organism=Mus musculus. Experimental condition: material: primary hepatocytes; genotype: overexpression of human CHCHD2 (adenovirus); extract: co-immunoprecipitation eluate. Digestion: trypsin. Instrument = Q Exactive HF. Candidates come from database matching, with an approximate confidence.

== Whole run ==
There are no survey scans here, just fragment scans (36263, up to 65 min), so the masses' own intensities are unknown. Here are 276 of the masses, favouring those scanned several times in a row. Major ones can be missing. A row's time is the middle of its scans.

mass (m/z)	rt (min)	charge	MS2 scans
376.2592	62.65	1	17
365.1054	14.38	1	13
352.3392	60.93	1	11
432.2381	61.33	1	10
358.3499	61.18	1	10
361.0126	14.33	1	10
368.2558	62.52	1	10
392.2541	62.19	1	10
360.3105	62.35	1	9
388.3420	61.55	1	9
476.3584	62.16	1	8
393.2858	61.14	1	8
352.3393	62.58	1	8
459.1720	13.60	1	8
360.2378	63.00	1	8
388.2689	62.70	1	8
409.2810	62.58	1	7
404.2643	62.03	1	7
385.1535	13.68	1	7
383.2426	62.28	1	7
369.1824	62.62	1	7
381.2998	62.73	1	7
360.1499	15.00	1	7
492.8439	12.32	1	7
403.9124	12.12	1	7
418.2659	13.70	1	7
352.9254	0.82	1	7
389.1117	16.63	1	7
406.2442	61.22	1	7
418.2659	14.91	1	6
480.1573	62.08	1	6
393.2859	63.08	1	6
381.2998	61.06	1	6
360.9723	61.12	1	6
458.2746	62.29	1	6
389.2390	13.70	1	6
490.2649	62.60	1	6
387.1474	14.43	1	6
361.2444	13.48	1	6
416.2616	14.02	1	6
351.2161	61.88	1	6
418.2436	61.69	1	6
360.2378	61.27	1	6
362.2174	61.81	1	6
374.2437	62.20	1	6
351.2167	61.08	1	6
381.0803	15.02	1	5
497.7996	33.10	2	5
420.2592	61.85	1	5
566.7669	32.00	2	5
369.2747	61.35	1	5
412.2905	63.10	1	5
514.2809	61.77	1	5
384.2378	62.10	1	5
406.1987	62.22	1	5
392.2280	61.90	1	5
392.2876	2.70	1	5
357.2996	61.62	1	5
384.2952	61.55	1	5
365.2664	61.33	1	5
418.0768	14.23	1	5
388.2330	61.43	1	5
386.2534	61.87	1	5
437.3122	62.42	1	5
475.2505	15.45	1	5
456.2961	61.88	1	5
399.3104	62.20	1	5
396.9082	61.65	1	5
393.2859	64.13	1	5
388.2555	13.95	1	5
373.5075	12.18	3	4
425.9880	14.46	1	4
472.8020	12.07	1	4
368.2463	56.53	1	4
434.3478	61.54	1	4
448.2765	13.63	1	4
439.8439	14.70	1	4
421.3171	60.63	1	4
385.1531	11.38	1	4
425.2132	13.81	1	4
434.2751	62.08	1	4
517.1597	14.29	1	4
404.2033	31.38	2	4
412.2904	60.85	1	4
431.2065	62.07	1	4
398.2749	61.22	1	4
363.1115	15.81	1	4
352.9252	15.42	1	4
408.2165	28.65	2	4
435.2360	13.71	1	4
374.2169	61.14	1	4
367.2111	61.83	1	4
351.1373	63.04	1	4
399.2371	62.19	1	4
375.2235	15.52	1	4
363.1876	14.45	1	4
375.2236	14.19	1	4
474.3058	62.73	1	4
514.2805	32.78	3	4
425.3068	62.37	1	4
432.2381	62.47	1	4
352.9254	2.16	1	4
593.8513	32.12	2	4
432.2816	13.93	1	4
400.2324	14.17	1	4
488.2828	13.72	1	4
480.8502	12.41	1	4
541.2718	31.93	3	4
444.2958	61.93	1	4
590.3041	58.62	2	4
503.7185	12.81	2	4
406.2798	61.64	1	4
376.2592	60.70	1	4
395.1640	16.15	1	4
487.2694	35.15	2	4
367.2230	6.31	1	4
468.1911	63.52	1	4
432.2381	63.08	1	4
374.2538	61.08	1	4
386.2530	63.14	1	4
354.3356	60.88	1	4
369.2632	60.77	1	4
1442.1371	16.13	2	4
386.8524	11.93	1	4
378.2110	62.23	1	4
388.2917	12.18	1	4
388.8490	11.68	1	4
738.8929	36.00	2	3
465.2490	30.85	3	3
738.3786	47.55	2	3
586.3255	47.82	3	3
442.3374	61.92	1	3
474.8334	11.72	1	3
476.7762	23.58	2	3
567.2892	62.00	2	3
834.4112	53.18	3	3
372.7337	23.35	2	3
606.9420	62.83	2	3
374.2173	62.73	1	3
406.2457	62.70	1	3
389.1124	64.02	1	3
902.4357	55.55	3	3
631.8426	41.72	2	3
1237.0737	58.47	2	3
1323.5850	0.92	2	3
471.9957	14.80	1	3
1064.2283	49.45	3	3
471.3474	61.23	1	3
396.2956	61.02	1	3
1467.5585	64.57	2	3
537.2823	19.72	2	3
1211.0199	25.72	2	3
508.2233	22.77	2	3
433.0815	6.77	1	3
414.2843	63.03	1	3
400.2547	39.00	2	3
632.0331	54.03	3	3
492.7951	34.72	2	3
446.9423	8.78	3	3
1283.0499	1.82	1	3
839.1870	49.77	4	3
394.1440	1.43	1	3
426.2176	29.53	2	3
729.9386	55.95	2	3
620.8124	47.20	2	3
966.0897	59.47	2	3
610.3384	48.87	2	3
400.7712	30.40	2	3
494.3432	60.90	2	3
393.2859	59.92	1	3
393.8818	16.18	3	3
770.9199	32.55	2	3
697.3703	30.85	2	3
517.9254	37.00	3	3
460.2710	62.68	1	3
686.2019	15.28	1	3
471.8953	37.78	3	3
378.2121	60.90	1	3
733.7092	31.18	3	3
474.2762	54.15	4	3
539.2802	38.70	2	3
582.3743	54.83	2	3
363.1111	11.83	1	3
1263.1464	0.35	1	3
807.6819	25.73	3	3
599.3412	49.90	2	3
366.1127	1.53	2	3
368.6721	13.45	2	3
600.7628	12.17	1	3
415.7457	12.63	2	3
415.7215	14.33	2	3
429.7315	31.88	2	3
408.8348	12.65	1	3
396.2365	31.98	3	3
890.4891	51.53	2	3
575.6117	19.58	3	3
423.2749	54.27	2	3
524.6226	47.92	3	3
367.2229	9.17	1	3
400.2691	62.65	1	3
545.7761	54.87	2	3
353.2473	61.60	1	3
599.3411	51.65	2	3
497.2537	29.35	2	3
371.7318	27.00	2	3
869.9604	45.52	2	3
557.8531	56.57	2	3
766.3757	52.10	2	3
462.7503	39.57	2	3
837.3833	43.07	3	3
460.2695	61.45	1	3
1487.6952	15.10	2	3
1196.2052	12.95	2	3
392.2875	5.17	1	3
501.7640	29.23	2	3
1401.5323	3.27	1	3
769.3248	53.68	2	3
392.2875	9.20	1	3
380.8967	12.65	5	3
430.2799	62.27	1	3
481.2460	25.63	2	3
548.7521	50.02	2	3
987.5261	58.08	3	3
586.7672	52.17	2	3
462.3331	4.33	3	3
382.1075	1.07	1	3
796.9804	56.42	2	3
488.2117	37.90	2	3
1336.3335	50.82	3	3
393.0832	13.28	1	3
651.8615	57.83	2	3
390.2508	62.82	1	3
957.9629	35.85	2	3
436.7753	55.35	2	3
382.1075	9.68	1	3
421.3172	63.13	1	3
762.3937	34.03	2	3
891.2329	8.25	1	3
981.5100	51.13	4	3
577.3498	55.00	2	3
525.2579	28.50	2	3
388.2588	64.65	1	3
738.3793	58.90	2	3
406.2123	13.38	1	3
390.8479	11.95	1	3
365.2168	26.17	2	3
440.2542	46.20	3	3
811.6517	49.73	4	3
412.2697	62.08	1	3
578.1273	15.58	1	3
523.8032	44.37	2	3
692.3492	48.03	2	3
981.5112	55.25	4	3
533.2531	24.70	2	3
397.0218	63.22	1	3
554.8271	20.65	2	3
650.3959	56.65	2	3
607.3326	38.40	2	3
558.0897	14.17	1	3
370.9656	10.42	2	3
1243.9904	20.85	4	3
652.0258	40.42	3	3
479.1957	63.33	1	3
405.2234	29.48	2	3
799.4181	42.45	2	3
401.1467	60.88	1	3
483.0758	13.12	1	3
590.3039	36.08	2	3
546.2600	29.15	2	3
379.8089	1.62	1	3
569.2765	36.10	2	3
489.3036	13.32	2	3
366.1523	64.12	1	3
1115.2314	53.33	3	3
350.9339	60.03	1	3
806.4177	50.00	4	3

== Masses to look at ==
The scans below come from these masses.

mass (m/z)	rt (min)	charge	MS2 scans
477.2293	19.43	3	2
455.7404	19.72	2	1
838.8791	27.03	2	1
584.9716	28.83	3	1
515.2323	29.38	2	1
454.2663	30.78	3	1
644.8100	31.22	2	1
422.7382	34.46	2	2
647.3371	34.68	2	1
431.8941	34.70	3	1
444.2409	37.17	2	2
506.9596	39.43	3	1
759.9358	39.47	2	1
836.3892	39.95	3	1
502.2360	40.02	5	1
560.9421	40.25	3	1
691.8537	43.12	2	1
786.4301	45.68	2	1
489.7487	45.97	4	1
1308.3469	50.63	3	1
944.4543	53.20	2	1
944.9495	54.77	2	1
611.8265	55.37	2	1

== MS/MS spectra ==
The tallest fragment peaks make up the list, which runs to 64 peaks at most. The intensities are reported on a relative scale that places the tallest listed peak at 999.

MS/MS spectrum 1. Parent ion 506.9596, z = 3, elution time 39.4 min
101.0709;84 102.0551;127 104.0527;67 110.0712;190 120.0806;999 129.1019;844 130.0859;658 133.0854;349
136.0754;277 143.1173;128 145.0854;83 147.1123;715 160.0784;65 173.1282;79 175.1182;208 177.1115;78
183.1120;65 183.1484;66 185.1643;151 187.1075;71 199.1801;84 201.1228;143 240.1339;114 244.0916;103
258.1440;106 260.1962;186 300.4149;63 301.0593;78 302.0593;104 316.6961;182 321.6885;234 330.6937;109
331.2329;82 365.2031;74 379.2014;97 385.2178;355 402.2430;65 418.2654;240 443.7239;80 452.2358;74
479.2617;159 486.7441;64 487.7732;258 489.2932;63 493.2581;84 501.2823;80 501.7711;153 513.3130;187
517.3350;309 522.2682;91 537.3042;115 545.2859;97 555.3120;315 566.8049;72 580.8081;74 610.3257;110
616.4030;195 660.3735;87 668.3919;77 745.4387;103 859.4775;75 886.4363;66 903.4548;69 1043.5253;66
Peptide: RLDKFNEVVSALK
Estimated probability: 99%
Annotated peaks: {"y1": 147.1123, "y2": 260.1962, "y3": 331.2329, "y4": 418.2654, "y5": 517.3350, "y6": 616.4030, "y7": 745.4387, "y8": 859.4775, "b3": 385.2178, "b4": 513.3130, "b5": 660.3735, "b5²⁺": 330.6937, "b7": 903.4548, "b7²⁺": 452.2358, "b8²⁺": 501.7711, "y1-H2O": 129.1019, "y1-NH3": 130.0859, "y4-NH3²⁺": 201.1228, "b5-H2O²⁺": 321.6885, "b6-NH3²⁺": 379.2014, "b7-NH3": 886.4363, "b7-NH3²⁺": 443.7239, "b8-NH3²⁺": 493.2581, "parent-NH3³⁺": 501.2823, "int(VS)": 187.1075, "int(VSA-H2O)": 240.1339, "int(NE)": 244.0916, "int(VSA)": 258.1440, "E immonium": 102.0551, "F immonium": 120.0806}

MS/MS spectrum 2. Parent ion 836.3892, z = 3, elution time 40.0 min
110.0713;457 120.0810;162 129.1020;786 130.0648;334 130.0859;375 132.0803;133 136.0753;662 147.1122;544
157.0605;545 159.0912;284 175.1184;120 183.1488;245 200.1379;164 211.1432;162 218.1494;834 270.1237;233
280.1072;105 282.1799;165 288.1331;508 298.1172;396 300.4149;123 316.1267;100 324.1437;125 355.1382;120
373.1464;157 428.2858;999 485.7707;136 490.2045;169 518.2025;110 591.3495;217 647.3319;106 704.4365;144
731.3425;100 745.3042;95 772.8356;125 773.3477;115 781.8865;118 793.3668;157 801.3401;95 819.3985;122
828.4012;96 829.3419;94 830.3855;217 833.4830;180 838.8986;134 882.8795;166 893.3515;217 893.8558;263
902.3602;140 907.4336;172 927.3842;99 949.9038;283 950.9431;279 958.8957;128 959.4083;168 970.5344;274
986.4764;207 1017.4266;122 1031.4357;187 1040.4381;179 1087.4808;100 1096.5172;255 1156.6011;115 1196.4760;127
Peptide: EWGYASHNGPDHWHELYPIAK
Estimated probability: 99%
Annotated peaks: {"y1": 147.1122, "y2": 218.1494, "y4": 428.2858, "y5": 591.3495, "y6": 704.4365, "y7": 833.4830, "y8": 970.5344, "y8²⁺": 485.7707, "y9": 1156.6011, "y10²⁺": 647.3319, "y13²⁺": 781.8865, "y14²⁺": 838.8986, "y15²⁺": 907.4336, "y16²⁺": 950.9431, "y17²⁺": 986.4764, "y19²⁺": 1096.5172, "y19³⁺": 731.3425, "y20³⁺": 793.3668, "b2": 316.1267, "b3": 373.1464, "b15²⁺": 902.3602, "b16²⁺": 958.8957, "b17²⁺": 1040.4381, "y1-H2O": 129.1020, "y1-NH3": 130.0859, "y2-H2O": 200.1379, "b2-H2O": 298.1172, "b3-H2O": 355.1382, "b4-H2O": 518.2025, "b8-H2O": 927.3842, "b11-H2O": 1196.4760, "b14-NH3²⁺": 829.3419, "b15-H2O²⁺": 893.3515, "b15-NH3²⁺": 893.8558, "b16-H2O²⁺": 949.9038, "b17-H2O²⁺": 1031.4357, "a2": 288.1331, "parent-H2O³⁺": 830.3855, "int(PI-CO)": 183.1488, "int(PI)": 211.1432, "int(PIA)": 282.1799, "int(HW)": 324.1437, "H immonium": 110.0713, "Y immonium": 136.0753, "W immonium": 159.0912}

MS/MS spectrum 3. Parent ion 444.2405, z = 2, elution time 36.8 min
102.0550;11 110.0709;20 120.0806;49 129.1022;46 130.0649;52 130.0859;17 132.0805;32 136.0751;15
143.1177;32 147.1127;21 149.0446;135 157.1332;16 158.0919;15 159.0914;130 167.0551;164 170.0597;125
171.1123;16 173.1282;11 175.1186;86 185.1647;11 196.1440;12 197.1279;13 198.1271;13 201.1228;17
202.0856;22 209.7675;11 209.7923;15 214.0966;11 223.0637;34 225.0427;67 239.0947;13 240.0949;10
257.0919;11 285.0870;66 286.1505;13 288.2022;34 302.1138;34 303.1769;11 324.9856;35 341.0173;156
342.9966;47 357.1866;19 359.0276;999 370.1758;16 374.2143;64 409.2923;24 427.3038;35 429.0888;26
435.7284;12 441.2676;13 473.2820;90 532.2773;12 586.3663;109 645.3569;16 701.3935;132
Peptide: WDIVAQR
Estimated probability: 99%
Annotated peaks: {"y1": 175.1186, "y2": 303.1769, "y3": 374.2143, "y4": 473.2820, "y5": 586.3663, "y6": 701.3935, "b2": 302.1138, "y1-NH3": 158.0919, "y2-NH3": 286.1505, "y3-NH3": 357.1866, "parent-NH3²⁺": 435.7284, "W immonium": 159.0914}

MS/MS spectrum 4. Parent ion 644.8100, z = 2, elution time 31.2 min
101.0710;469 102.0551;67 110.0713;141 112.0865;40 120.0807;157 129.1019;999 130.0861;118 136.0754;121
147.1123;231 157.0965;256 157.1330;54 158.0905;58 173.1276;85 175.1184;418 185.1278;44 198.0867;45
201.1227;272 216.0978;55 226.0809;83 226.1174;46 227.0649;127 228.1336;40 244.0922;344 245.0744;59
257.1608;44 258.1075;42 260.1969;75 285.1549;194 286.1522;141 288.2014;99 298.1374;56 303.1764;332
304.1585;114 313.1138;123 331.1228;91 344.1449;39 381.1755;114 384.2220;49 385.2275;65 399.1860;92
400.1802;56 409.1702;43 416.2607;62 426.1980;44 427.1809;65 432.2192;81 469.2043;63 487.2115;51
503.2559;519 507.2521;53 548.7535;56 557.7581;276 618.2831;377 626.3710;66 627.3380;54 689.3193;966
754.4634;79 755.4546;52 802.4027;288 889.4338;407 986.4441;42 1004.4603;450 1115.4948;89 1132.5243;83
Peptide: GVQDSIADAEQR
Estimated probability: 99%
Annotated peaks: {"y1": 175.1184, "y2": 303.1764, "y3": 432.2192, "y4": 503.2559, "y5": 618.2831, "y6": 689.3193, "y7": 802.4027, "y8": 889.4338, "y9": 1004.4603, "y10": 1132.5243, "b2": 157.0965, "b3": 285.1549, "b4": 400.1802, "b5": 487.2115, "b10": 986.4441, "y1-NH3": 158.0905, "y2-NH3": 286.1522, "y10-NH3": 1115.4948, "y10-H2O²⁺": 557.7581, "b5-H2O": 469.2043, "a2": 129.1019, "a3": 257.1608, "int(IA-CO)": 157.1330, "int(SI-CO)": 173.1276, "int(IA)": 185.1278, "int(SI)": 201.1227, "int(QD-CO)": 216.0978, "int(VQ)": 228.1336, "int(QD)": 244.0922, "int(EQ)": 258.1075, "int(QDS-H2O)": 313.1138, "int(QDS)": 331.1228, "Q immonium": 101.0710, "E immonium": 102.0551, "R-NH3 immonium": 112.0865}

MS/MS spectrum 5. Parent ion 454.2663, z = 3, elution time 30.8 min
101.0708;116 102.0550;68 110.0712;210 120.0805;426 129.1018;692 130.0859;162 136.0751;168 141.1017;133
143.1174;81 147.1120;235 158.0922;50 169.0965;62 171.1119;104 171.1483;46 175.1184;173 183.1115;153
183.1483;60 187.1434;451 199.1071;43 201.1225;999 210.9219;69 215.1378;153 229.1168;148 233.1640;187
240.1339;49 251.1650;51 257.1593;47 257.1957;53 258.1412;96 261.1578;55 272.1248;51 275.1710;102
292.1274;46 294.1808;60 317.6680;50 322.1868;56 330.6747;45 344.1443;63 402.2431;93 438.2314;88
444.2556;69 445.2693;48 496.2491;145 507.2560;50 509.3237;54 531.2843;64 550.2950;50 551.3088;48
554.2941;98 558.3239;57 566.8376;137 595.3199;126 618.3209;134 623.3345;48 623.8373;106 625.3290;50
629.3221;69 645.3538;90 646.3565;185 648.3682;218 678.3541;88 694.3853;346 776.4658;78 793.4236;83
Peptide: DLDLKKPIYQK
Estimated probability: 99%
Annotated peaks: {"y1": 147.1120, "y2": 275.1710, "y3": 438.2314, "y4": 551.3088, "y5": 648.3682, "y6": 776.4658, "y8²⁺": 509.3237, "y9²⁺": 566.8376, "b2": 229.1168, "b3": 344.1443, "y1-H2O": 129.1018, "y1-NH3": 130.0859, "y2-H2O": 257.1593, "y2-NH3": 258.1412, "y9-NH3²⁺": 558.3239, "a2": 201.1225, "Q immonium": 101.0708, "Y immonium": 136.0751}

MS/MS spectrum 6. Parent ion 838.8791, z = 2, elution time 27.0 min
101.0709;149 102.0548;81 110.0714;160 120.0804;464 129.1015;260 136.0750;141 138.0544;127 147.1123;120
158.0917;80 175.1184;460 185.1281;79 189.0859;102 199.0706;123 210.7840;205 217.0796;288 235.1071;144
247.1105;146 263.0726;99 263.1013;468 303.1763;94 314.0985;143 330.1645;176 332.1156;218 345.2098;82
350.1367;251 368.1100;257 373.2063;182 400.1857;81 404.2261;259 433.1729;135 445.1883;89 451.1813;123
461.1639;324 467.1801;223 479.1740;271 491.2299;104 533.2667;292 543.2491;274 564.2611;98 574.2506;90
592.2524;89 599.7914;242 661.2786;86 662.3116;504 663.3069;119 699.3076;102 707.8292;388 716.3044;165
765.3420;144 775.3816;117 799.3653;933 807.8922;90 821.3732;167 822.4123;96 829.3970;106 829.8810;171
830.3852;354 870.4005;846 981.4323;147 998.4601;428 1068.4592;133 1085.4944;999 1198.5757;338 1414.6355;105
Peptide: FDSELSQAHEETQR
Estimated probability: 99%
Annotated peaks: {"y1": 175.1184, "y2": 303.1763, "y3": 404.2261, "y4": 533.2667, "y5": 662.3116, "y6": 799.3653, "y7": 870.4005, "y8": 998.4601, "y9": 1085.4944, "y9²⁺": 543.2491, "y10": 1198.5757, "y10²⁺": 599.7914, "y12²⁺": 707.8292, "y13²⁺": 765.3420, "b2": 263.1013, "b3": 350.1367, "b4": 479.1740, "b5": 592.2524, "y1-NH3": 158.0917, "y8-NH3": 981.4323, "y9-NH3": 1068.4592, "b4-H2O": 461.1639, "b5-H2O": 574.2506, "b6-H2O": 661.2786, "a2": 235.1071, "a4": 451.1813, "a5": 564.2611, "int(SE-CO)": 189.0859, "int(SE-H2O)": 199.0706, "int(SE)": 217.0796, "int(SEL)": 330.1645, "int(DSEL)": 445.1883, "Q immonium": 101.0709, "E immonium": 102.0548, "H immonium": 110.0714, "F immonium": 120.0804}

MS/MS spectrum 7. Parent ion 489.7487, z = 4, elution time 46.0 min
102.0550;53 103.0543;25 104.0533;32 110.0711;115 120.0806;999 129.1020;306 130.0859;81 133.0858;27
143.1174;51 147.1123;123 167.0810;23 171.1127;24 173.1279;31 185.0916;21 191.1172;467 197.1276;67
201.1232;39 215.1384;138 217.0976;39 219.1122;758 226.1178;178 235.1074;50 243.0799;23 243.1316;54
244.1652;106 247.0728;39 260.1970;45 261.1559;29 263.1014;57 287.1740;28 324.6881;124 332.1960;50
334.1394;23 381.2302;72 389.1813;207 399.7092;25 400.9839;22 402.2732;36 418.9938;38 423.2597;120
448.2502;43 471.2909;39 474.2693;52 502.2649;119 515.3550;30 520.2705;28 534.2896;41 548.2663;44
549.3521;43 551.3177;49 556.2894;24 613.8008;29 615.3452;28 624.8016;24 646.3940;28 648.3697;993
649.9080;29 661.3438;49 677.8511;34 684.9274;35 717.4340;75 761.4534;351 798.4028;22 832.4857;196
Peptide: LEMDLKDLEAHIDTANK
Estimated probability: 90%
Annotated peaks: {"y1": 147.1123, "y2": 261.1559, "y3": 332.1960, "y5": 548.2663, "y6": 661.3438, "y7": 798.4028, "y7²⁺": 399.7092, "y10²⁺": 556.2894, "y11²⁺": 613.8008, "y12²⁺": 677.8511, "b2": 243.1316, "y1-H2O": 129.1020, "y1-NH3": 130.0859, "a2": 215.1384, "E immonium": 102.0550, "M immonium": 104.0533, "H immonium": 110.0711}
Likely interfering peptide: FALPQYLK [z=2] - b2 219.1122, y2 260.1970, y3 423.2597, y4 551.3177, y5 648.3697, y6 761.4534, y7 832.4857

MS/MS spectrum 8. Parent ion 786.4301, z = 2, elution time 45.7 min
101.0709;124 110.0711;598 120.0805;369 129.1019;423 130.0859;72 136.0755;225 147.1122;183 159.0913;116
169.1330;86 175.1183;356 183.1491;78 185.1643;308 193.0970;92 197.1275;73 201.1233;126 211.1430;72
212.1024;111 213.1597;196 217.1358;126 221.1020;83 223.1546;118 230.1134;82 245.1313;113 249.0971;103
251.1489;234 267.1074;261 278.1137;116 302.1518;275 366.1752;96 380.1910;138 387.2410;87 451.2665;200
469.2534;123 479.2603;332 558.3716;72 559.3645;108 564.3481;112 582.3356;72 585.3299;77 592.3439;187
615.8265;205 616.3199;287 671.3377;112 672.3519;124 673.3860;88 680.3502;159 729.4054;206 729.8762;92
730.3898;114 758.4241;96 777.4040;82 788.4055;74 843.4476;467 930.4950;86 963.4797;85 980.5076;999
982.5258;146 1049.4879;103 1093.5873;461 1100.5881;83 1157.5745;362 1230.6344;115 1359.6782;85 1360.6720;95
Peptide: LVEHLHNFIFFR
Estimated probability: 99%
Annotated peaks: {"y1": 175.1183, "y3": 469.2534, "y4": 582.3356, "y7": 980.5076, "y8": 1093.5873, "y9": 1230.6344, "y9²⁺": 615.8265, "y10": 1359.6782, "y10²⁺": 680.3502, "y11²⁺": 729.8762, "b2": 213.1597, "b4": 479.2603, "b5": 592.3439, "b6": 729.4054, "b7": 843.4476, "y7-NH3": 963.4797, "y10-H2O²⁺": 671.3377, "a2": 185.1643, "a4": 451.2665, "a5": 564.3481, "int(HL-CO)": 223.1546, "int(EH-H2O)": 249.0971, "int(HL)": 251.1489, "int(EH)": 267.1074, "int(VEH)": 366.1752, "int(EHL)": 380.1910, "H immonium": 110.0711, "F immonium": 120.0805, "y10 isotope": 1360.6720}

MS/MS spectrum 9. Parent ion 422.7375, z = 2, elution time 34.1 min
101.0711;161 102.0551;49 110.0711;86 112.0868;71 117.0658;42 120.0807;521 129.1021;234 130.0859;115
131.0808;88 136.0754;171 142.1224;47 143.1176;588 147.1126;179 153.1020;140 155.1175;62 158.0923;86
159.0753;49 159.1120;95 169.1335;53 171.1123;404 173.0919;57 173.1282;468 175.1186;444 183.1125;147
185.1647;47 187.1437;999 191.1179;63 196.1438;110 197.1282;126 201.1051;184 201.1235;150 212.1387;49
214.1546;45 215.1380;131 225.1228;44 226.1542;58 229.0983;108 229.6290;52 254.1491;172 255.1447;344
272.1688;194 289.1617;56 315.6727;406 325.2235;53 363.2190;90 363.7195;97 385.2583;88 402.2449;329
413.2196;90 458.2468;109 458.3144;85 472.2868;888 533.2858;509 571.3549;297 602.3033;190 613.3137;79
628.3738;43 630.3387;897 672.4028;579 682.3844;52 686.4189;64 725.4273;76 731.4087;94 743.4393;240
Peptide: TLPMINR
Estimated probability: 98%
Annotated peaks: {"y1": 175.1186, "y2": 289.1617, "y3": 402.2449, "y4": 533.2858, "y5": 630.3387, "y5²⁺": 315.6727, "b2": 215.1380, "y1-NH3": 158.0923, "y5-NH3": 613.3137, "b2-H2O": 197.1282, "a2": 187.1437, "R-NH3 immonium": 112.0868}
Likely interfering peptide: VATVSLPR [z=2] - b2 171.1123, y2 272.1688, y3 385.2583, y4 472.2868, y5 571.3549, y6 672.4028, y7 743.4393

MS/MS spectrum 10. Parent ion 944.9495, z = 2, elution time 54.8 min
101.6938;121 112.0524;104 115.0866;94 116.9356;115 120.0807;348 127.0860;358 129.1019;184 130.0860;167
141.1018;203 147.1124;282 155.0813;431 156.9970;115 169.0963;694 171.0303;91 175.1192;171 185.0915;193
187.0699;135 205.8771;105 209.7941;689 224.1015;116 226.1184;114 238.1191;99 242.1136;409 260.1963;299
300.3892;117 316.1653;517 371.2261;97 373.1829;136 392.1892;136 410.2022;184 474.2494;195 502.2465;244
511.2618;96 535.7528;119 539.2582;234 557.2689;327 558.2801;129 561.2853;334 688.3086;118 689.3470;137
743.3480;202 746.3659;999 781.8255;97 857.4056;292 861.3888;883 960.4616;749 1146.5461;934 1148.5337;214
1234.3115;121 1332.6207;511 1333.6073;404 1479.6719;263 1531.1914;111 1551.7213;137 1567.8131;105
Peptide: GPSPAFWWVN(deam)GQGDEIK
Estimated probability: 99%
Annotated peaks: {"y1": 147.1124, "y2": 260.1963, "y5": 561.2853, "y6": 689.3470, "y7": 746.3659, "y8": 861.3888, "y9": 960.4616, "y10": 1146.5461, "y11": 1332.6207, "y12": 1479.6719, "b2": 155.0813, "b3": 242.1136, "b5": 410.2022, "b6": 557.2689, "b7": 743.3480, "y1-H2O": 129.1019, "y1-NH3": 130.0860, "y3-H2O": 371.2261, "b3-H2O": 224.1015, "b5-H2O": 392.1892, "b6-H2O": 539.2582, "a2": 127.0860, "int(PA-CO)": 141.1018, "int(PA)": 169.0963, "int(PS)": 185.0915, "int(PAF)": 316.1653, "int(PAFW)": 502.2465, "F immonium": 120.0807}

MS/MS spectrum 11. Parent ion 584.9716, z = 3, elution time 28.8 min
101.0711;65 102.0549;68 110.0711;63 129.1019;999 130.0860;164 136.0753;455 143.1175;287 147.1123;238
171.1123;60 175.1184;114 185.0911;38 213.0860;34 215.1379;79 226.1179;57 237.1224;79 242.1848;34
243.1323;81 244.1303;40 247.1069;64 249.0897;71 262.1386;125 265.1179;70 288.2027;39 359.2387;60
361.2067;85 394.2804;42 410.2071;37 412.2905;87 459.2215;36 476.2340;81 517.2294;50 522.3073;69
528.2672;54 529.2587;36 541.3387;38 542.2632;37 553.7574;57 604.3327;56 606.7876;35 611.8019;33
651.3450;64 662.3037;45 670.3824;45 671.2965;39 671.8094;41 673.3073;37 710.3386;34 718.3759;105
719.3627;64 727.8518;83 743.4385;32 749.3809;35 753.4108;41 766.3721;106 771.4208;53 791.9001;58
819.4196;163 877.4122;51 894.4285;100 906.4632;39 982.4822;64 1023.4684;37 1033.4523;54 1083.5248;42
Peptide: GLKLEETYTNKDVDK
Estimated probability: 99%
Annotated peaks: {"y1": 147.1123, "y2": 262.1386, "y3": 361.2067, "y4": 476.2340, "y5": 604.3327, "y6": 718.3759, "y7": 819.4196, "y7²⁺": 410.2071, "y8": 982.4822, "y9": 1083.5248, "y9²⁺": 542.2632, "y10²⁺": 606.7876, "y12²⁺": 727.8518, "y13²⁺": 791.9001, "y13³⁺": 528.2672, "b2": 171.1123, "b4": 412.2905, "b5": 541.3387, "b6": 670.3824, "b7": 771.4208, "y1-H2O": 129.1019, "y1-NH3": 130.0860, "y2-H2O": 244.1303, "y11-H2O²⁺": 662.3037, "b4-H2O": 394.2804, "b7-H2O": 753.4108, "a2": 143.1175, "int(LE-CO)": 215.1379, "int(TY-CO)": 237.1224, "int(LK)": 242.1848, "int(LE)": 243.1323, "int(TY-H2O)": 247.1069, "int(TY)": 265.1179, "int(TNKD)": 459.2215, "E immonium": 102.0549, "Y immonium": 136.0753}
Likely interfering peptide: M(ox)EQDEYALR [z=2] - y1 175.1184, y2 288.2027, y3 359.2387, y5 651.3450, y6 766.3721, y7 894.4285, y8 1023.4684

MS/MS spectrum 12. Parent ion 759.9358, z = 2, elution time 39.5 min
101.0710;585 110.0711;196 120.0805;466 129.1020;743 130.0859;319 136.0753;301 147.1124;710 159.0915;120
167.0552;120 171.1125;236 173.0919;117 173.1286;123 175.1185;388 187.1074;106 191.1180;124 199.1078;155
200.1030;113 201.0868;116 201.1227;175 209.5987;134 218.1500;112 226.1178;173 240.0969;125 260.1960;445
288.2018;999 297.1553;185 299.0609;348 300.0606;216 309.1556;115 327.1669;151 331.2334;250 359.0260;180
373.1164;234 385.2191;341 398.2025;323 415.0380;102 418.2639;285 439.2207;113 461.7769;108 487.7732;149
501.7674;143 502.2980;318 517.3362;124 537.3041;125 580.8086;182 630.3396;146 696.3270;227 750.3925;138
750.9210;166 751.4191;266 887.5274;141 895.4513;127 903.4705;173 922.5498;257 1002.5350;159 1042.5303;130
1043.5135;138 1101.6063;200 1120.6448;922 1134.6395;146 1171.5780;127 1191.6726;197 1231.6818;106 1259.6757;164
The same neutral mass as scan 1, at another charge and at about the same time. The peaks in common include that scan's b3, b7, b8²⁺, y1, y2, y3, y4 and y5.
Peptide: RLDKFNEVVSALK
Estimated probability: 99%
Annotated peaks: {"y1": 147.1124, "y2": 260.1960, "y3": 331.2334, "y4": 418.2639, "y5": 517.3362, "y10": 1134.6395, "b3": 385.2191, "b7": 903.4705, "b8": 1002.5350, "b8²⁺": 501.7674, "b9": 1101.6063, "b11": 1259.6757, "b11²⁺": 630.3396, "y1-H2O": 129.1020, "y1-NH3": 130.0859, "y11-H2O": 1231.6818, "parent-H2O²⁺": 750.9210, "parent-NH3²⁺": 751.4191, "F immonium": 120.0805}

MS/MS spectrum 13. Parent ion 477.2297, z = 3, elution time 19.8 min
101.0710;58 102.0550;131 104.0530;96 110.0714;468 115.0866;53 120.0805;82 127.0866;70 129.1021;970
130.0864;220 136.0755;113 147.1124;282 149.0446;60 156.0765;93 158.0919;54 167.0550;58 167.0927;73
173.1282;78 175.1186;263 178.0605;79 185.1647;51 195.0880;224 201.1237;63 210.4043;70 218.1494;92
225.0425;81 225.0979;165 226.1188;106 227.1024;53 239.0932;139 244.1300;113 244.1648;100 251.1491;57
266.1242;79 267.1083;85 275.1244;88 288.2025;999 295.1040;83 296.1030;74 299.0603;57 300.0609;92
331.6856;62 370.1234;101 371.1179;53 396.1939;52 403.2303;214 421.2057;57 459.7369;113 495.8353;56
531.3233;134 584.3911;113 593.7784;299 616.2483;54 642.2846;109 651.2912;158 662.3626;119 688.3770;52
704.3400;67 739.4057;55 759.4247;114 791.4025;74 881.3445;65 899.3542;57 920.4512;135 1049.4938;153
Peptide: KDHAEMQAAVDSK
Estimated probability: 90%
Annotated peaks: {"y1": 147.1124, "y10": 1049.4938, "y11²⁺": 593.7784, "y12²⁺": 651.2912, "b2": 244.1300, "b12²⁺": 642.2846, "y1-H2O": 129.1021, "y1-NH3": 130.0864, "b2-H2O": 226.1188, "b2-NH3": 227.1024, "Q immonium": 101.0710, "E immonium": 102.0550, "M immonium": 104.0530, "H immonium": 110.0714}

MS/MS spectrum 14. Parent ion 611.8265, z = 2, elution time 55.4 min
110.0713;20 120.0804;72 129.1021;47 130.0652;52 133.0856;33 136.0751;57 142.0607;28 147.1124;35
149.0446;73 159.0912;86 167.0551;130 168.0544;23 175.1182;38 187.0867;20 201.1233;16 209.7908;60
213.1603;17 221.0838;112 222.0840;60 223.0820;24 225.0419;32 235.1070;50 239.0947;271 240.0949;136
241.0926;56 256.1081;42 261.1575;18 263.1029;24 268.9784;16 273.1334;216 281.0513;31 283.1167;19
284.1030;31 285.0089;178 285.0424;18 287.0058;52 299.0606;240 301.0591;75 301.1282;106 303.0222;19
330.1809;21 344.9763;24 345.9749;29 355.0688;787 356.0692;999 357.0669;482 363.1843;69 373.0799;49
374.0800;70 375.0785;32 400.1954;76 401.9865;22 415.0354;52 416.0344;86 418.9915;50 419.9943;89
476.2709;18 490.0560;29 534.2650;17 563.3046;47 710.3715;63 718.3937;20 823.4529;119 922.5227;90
Peptide: NWVLFSLSEK
Estimated probability: 99%
Annotated peaks: {"y1": 147.1124, "y3": 363.1843, "y4": 476.2709, "y5": 563.3046, "y6": 710.3715, "y7": 823.4529, "y8": 922.5227, "b2": 301.1282, "b3": 400.1954, "y1-H2O": 129.1021, "b2-H2O": 283.1167, "b2-NH3": 284.1030, "a2": 273.1334, "F immonium": 120.0804, "W immonium": 159.0912}

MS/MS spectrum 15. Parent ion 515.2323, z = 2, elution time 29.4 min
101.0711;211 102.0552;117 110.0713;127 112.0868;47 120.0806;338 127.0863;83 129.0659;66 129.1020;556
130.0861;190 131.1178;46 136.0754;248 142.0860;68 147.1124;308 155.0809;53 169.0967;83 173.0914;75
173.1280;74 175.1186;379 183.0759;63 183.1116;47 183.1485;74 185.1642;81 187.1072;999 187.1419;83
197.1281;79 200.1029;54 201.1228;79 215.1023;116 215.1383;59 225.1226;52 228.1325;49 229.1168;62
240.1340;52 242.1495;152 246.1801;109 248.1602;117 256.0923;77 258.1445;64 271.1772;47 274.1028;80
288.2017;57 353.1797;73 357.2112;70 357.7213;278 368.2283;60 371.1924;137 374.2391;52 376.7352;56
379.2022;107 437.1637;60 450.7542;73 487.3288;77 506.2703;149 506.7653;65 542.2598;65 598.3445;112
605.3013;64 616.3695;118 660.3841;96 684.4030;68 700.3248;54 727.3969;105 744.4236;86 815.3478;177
Peptide: DVDSAYMTK
Estimated probability: 99%
Annotated peaks: {"y1": 147.1124, "y2": 248.1602, "y3": 379.2022, "y4": 542.2598, "y6": 700.3248, "y7": 815.3478, "b2": 215.1023, "y1-H2O": 129.1020, "y1-NH3": 130.0861, "a2": 187.1072, "int(DSA-H2O)": 256.0923, "int(DSA)": 274.1028, "int(DSAY)": 437.1637, "Y immonium": 136.0754}
Likely interfering peptide: KKVEAQLQELQVK [z=3] - y2 246.1801, y3 374.2391, y5 616.3695, b6 684.4030, y6 744.4236

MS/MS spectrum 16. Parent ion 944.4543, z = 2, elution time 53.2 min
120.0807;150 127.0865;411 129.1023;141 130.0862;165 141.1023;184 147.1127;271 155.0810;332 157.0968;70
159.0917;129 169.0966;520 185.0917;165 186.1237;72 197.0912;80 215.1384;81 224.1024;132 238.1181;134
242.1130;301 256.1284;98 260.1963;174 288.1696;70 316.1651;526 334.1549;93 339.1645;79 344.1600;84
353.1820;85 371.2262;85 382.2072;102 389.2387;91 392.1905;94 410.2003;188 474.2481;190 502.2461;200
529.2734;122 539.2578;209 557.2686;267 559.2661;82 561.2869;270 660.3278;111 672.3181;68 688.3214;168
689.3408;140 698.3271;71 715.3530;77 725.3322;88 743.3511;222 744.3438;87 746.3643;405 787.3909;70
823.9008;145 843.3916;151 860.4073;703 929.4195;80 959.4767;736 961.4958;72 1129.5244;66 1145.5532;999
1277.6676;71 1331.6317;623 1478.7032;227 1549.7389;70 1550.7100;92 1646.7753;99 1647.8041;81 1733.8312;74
Compared with scan 10, the neutral mass is about 0.99 Da lighter. The peaks in common include scan 10's b5, b6, b7, y1, y2, y5, y6 and y7. Moved by the same mass: that scan's y8 to 860.4073, y9 to 959.4767, y10 to 1145.5532, y11 to 1331.6317, y12 to 1478.7032.
Peptide: GPSPAFWWVNGQGDEIK
Estimated probability: 99%
Annotated peaks: {"y1": 147.1127, "y2": 260.1963, "y3": 389.2387, "y5": 561.2869, "y6": 689.3408, "y7": 746.3643, "y8": 860.4073, "y9": 959.4767, "y10": 1145.5532, "y11": 1331.6317, "y12": 1478.7032, "y13": 1549.7389, "y14": 1646.7753, "y14²⁺": 823.9008, "y15": 1733.8312, "b2": 155.0810, "b3": 242.1130, "b4": 339.1645, "b5": 410.2003, "b6": 557.2686, "b7": 743.3511, "b8": 929.4195, "y1-H2O": 129.1023, "y1-NH3": 130.0862, "y3-H2O": 371.2262, "y6-NH3": 672.3181, "y8-NH3": 843.3916, "b3-H2O": 224.1024, "b5-H2O": 392.1905, "b6-H2O": 539.2578, "b7-H2O": 725.3322, "a2": 127.0865, "a5": 382.2072, "a6": 529.2734, "a7": 715.3530, "int(PA-CO)": 141.1023, "int(PS-CO)": 157.0968, "int(PA)": 169.0966, "int(PS)": 185.0917, "int(SPA-H2O)": 238.1181, "int(SPA)": 256.1284, "int(PAF)": 316.1651, "int(FW)": 334.1549, "int(PSPA)": 353.1820, "int(PAFW)": 502.2461, "int(PAFWW)": 688.3214, "int(PAFWWV)": 787.3909, "F immonium": 120.0807, "W immonium": 159.0917}

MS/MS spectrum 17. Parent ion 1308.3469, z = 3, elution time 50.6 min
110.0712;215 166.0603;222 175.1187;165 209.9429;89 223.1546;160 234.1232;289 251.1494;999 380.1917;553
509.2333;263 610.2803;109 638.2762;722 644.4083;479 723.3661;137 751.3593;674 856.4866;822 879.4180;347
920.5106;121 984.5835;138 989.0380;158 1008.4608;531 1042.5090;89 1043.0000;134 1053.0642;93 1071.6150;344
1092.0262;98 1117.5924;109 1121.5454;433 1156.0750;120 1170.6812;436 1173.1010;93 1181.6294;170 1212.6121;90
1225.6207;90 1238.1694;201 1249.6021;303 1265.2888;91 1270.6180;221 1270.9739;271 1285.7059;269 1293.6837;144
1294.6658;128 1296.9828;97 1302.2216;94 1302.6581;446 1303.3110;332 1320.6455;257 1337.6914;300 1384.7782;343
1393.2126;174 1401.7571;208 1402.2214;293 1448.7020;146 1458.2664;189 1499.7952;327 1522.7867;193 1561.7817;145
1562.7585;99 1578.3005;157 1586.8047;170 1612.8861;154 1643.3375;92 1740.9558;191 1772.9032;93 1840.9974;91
Peptide: no peptide assigned

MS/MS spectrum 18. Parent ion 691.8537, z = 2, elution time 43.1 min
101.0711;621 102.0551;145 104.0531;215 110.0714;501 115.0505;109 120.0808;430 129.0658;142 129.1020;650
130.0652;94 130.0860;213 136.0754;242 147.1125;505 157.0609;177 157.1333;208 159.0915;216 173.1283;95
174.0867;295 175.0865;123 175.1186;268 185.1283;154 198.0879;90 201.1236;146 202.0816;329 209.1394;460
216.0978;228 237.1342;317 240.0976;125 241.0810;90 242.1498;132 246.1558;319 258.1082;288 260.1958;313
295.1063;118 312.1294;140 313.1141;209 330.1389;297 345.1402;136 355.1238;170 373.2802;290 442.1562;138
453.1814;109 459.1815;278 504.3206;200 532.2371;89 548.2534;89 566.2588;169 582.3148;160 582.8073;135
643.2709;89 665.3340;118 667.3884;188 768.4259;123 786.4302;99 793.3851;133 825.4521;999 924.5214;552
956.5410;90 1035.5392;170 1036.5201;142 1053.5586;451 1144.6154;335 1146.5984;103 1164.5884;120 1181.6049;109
Peptide: NSQEVGTYMLLK
Estimated probability: 99%
Annotated peaks: {"y1": 147.1125, "y2": 260.1958, "y3": 373.2802, "y4": 504.3206, "y5": 667.3884, "y6": 768.4259, "y7": 825.4521, "y8": 924.5214, "y9": 1053.5586, "b2": 202.0816, "b3": 330.1389, "b4": 459.1815, "y1-H2O": 129.1020, "y1-NH3": 130.0860, "y10-NH3": 1164.5884, "b3-H2O": 312.1294, "b3-NH3": 313.1141, "b4-NH3": 442.1562, "a2": 174.0867, "int(SQ-H2O)": 198.0879, "int(SQ)": 216.0978, "int(QE-H2O)": 240.0976, "int(QE)": 258.1082, "int(SQE)": 345.1402, "int(GTYM)": 453.1814, "Q immonium": 101.0711, "E immonium": 102.0551, "M immonium": 104.0531, "Y immonium": 136.0754}

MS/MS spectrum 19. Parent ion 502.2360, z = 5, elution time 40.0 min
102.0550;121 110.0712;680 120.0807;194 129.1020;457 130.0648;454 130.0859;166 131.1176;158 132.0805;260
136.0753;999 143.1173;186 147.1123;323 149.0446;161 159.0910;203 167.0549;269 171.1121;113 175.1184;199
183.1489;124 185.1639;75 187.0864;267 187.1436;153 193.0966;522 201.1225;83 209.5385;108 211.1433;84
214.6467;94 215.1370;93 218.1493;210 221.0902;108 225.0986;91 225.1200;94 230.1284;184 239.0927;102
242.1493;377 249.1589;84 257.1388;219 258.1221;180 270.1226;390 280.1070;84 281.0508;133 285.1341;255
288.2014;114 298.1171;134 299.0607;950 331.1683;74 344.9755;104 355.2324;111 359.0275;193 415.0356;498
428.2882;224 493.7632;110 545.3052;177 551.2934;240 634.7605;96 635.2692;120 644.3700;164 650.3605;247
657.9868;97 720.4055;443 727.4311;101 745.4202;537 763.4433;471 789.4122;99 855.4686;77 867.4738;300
Same neutral mass as scan 2, at another charge and at about the same time. The peaks in common include scan 2's y1, y2 and y4.
Peptide: EWGYASHNGPDHWHELYPIAK
Estimated probability: 60%
Other possibilities: other, probability 40%
Annotated peaks: {"y1": 147.1123, "y2": 218.1493, "y4": 428.2882, "y4²⁺": 214.6467, "y17³⁺": 657.9868, "y1-H2O": 129.1020, "y1-NH3": 130.0859, "y2-NH3": 201.1225, "b2-H2O": 298.1171, "a1": 102.0550, "H immonium": 110.0712, "Y immonium": 136.0753, "W immonium": 159.0910}

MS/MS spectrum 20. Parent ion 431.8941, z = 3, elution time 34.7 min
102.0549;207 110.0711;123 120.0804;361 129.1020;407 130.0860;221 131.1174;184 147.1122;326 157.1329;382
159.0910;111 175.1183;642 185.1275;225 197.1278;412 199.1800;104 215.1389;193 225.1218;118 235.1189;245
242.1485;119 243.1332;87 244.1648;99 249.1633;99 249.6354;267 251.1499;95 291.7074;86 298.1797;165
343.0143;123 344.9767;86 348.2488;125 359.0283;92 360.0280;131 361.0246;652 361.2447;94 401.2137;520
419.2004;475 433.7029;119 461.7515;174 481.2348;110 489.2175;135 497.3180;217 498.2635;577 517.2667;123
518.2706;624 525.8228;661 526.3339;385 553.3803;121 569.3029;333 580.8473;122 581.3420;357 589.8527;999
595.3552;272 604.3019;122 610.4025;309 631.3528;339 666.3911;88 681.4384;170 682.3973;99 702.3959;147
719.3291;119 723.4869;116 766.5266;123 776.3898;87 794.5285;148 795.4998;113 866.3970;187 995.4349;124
Peptide: ELETRLEFEK
Estimated probability: 90%
Annotated peaks: {"y1": 147.1122, "y7²⁺": 461.7515, "b2": 243.1332, "y1-H2O": 129.1020, "y1-NH3": 130.0860, "y8-H2O²⁺": 517.2667, "b2-H2O": 225.1218, "a1": 102.0549, "a2": 215.1389, "F immonium": 120.0804}

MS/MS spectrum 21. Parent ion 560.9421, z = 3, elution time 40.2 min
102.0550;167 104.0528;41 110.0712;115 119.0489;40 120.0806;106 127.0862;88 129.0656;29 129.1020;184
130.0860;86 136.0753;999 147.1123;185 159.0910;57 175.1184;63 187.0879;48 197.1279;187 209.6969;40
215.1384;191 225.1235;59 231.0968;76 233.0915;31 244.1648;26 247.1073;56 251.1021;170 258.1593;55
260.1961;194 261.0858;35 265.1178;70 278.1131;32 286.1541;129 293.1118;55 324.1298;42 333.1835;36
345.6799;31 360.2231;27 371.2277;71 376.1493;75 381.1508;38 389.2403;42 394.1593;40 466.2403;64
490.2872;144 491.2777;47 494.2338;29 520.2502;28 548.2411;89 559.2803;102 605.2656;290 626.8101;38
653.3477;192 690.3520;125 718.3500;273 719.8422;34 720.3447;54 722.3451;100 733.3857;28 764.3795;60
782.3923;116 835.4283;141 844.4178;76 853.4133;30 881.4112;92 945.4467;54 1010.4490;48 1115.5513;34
Peptide: ELGEHGLYEYTELK
Estimated probability: 99%
Annotated peaks: {"y1": 147.1123, "y2": 260.1961, "y3": 389.2403, "y4": 490.2872, "y5": 653.3477, "y6": 782.3923, "y7": 945.4467, "y9": 1115.5513, "y10²⁺": 626.8101, "y12²⁺": 719.8422, "y1-H2O": 129.1020, "y1-NH3": 130.0860, "y3-H2O": 371.2277, "y6-H2O": 764.3795, "b2-H2O": 225.1235, "b5-H2O": 548.2411, "b6-H2O": 605.2656, "b7-H2O": 718.3500, "b8-H2O": 881.4112, "b9-H2O": 1010.4490, "a1": 102.0550, "a2": 215.1384, "int(TE)": 231.0968, "int(YT-H2O)": 247.1073, "int(YT)": 265.1178, "int(YE)": 293.1118, "int(GEH)": 324.1298, "int(EYT-H2O)": 376.1493, "int(GEHG)": 381.1508, "int(EYT)": 394.1593, "H immonium": 110.0712, "Y immonium": 136.0753, "y12²⁺ isotope": 720.3447}

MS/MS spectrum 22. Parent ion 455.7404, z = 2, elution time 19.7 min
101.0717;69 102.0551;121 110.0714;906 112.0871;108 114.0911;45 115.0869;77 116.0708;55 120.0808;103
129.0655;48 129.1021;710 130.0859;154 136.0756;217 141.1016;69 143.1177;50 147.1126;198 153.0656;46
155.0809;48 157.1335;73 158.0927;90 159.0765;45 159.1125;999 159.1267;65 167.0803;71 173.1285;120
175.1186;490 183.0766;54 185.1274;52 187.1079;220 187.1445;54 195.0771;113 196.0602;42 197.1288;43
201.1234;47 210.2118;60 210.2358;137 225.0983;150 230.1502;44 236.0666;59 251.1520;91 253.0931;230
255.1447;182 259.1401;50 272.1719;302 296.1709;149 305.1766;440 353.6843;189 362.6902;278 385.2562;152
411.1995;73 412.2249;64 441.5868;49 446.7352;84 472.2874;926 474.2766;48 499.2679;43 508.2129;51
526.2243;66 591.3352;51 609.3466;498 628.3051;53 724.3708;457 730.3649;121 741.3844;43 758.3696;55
Peptide: SVDHSIPR
Estimated probability: 99%
Annotated peaks: {"y1": 175.1186, "y2": 272.1719, "y3": 385.2562, "y4": 472.2874, "y5": 609.3466, "y5²⁺": 305.1766, "y6": 724.3708, "y6²⁺": 362.6902, "y7²⁺": 412.2249, "b2": 187.1079, "b5": 526.2243, "y1-NH3": 158.0927, "y2-NH3": 255.1447, "y5-H2O": 591.3352, "y5-H2O²⁺": 296.1709, "y6-H2O²⁺": 353.6843, "b5-H2O": 508.2129, "a2": 159.1125, "parent-H2O²⁺": 446.7352, "int(SI-CO)": 173.1285, "int(SI)": 201.1234, "int(HS)": 225.0983, "int(DH)": 253.0931, "H immonium": 110.0714, "R-NH3 immonium": 112.0871}

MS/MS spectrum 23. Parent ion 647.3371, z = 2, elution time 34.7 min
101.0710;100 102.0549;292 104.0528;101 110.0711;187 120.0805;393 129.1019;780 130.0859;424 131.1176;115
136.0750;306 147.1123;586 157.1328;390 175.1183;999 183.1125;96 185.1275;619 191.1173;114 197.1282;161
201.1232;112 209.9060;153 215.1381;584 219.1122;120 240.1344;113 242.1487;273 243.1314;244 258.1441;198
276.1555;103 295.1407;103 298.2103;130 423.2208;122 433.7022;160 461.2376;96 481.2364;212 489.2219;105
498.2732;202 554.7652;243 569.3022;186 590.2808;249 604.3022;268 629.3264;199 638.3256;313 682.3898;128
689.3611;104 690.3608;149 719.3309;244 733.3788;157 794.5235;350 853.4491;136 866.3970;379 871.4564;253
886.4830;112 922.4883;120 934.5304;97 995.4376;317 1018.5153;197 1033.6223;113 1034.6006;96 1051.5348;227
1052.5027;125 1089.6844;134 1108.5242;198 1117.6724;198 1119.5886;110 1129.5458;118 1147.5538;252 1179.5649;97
Peptide: ELETRLEFEK
Estimated probability: 99%
Annotated peaks: {"y1": 147.1123, "y2": 276.1555, "y3": 423.2208, "y7": 922.4883, "y8": 1051.5348, "b2": 243.1314, "b5": 629.3264, "b7": 871.4564, "b8": 1018.5153, "b9": 1147.5538, "y1-H2O": 129.1019, "y1-NH3": 130.0859, "y2-H2O": 258.1441, "b7-H2O": 853.4491, "b9-H2O": 1129.5458, "a1": 102.0549, "a2": 215.1381, "parent-H2O²⁺": 638.3256, "F immonium": 120.0805}

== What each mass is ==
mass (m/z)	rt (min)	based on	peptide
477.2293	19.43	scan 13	KDHAEMQAAVDSK
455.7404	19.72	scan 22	SVDHSIPR
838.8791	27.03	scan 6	FDSELSQAHEETQR
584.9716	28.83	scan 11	GLKLEETYTNKDVDK
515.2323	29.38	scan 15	DVDSAYMTK
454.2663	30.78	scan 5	DLDLKKPIYQK
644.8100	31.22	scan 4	GVQDSIADAEQR
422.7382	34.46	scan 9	TLPMINR
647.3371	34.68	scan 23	ELETRLEFEK
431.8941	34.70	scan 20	ELETRLEFEK
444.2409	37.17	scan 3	WDIVAQR
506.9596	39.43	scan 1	RLDKFNEVVSALK
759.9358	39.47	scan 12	RLDKFNEVVSALK
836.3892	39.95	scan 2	EWGYASHNGPDHWHELYPIAK
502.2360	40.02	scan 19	EWGYASHNGPDHWHELYPIAK (uncertain)
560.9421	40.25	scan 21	ELGEHGLYEYTELK
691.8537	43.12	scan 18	NSQEVGTYMLLK
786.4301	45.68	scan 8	LVEHLHNFIFFR
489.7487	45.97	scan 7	LEMDLKDLEAHIDTANK
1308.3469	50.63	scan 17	unknown
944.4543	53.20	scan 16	GPSPAFWWVNGQGDEIK
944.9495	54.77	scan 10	GPSPAFWWVN(deam)GQGDEIK
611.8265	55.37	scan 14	NWVLFSLSEK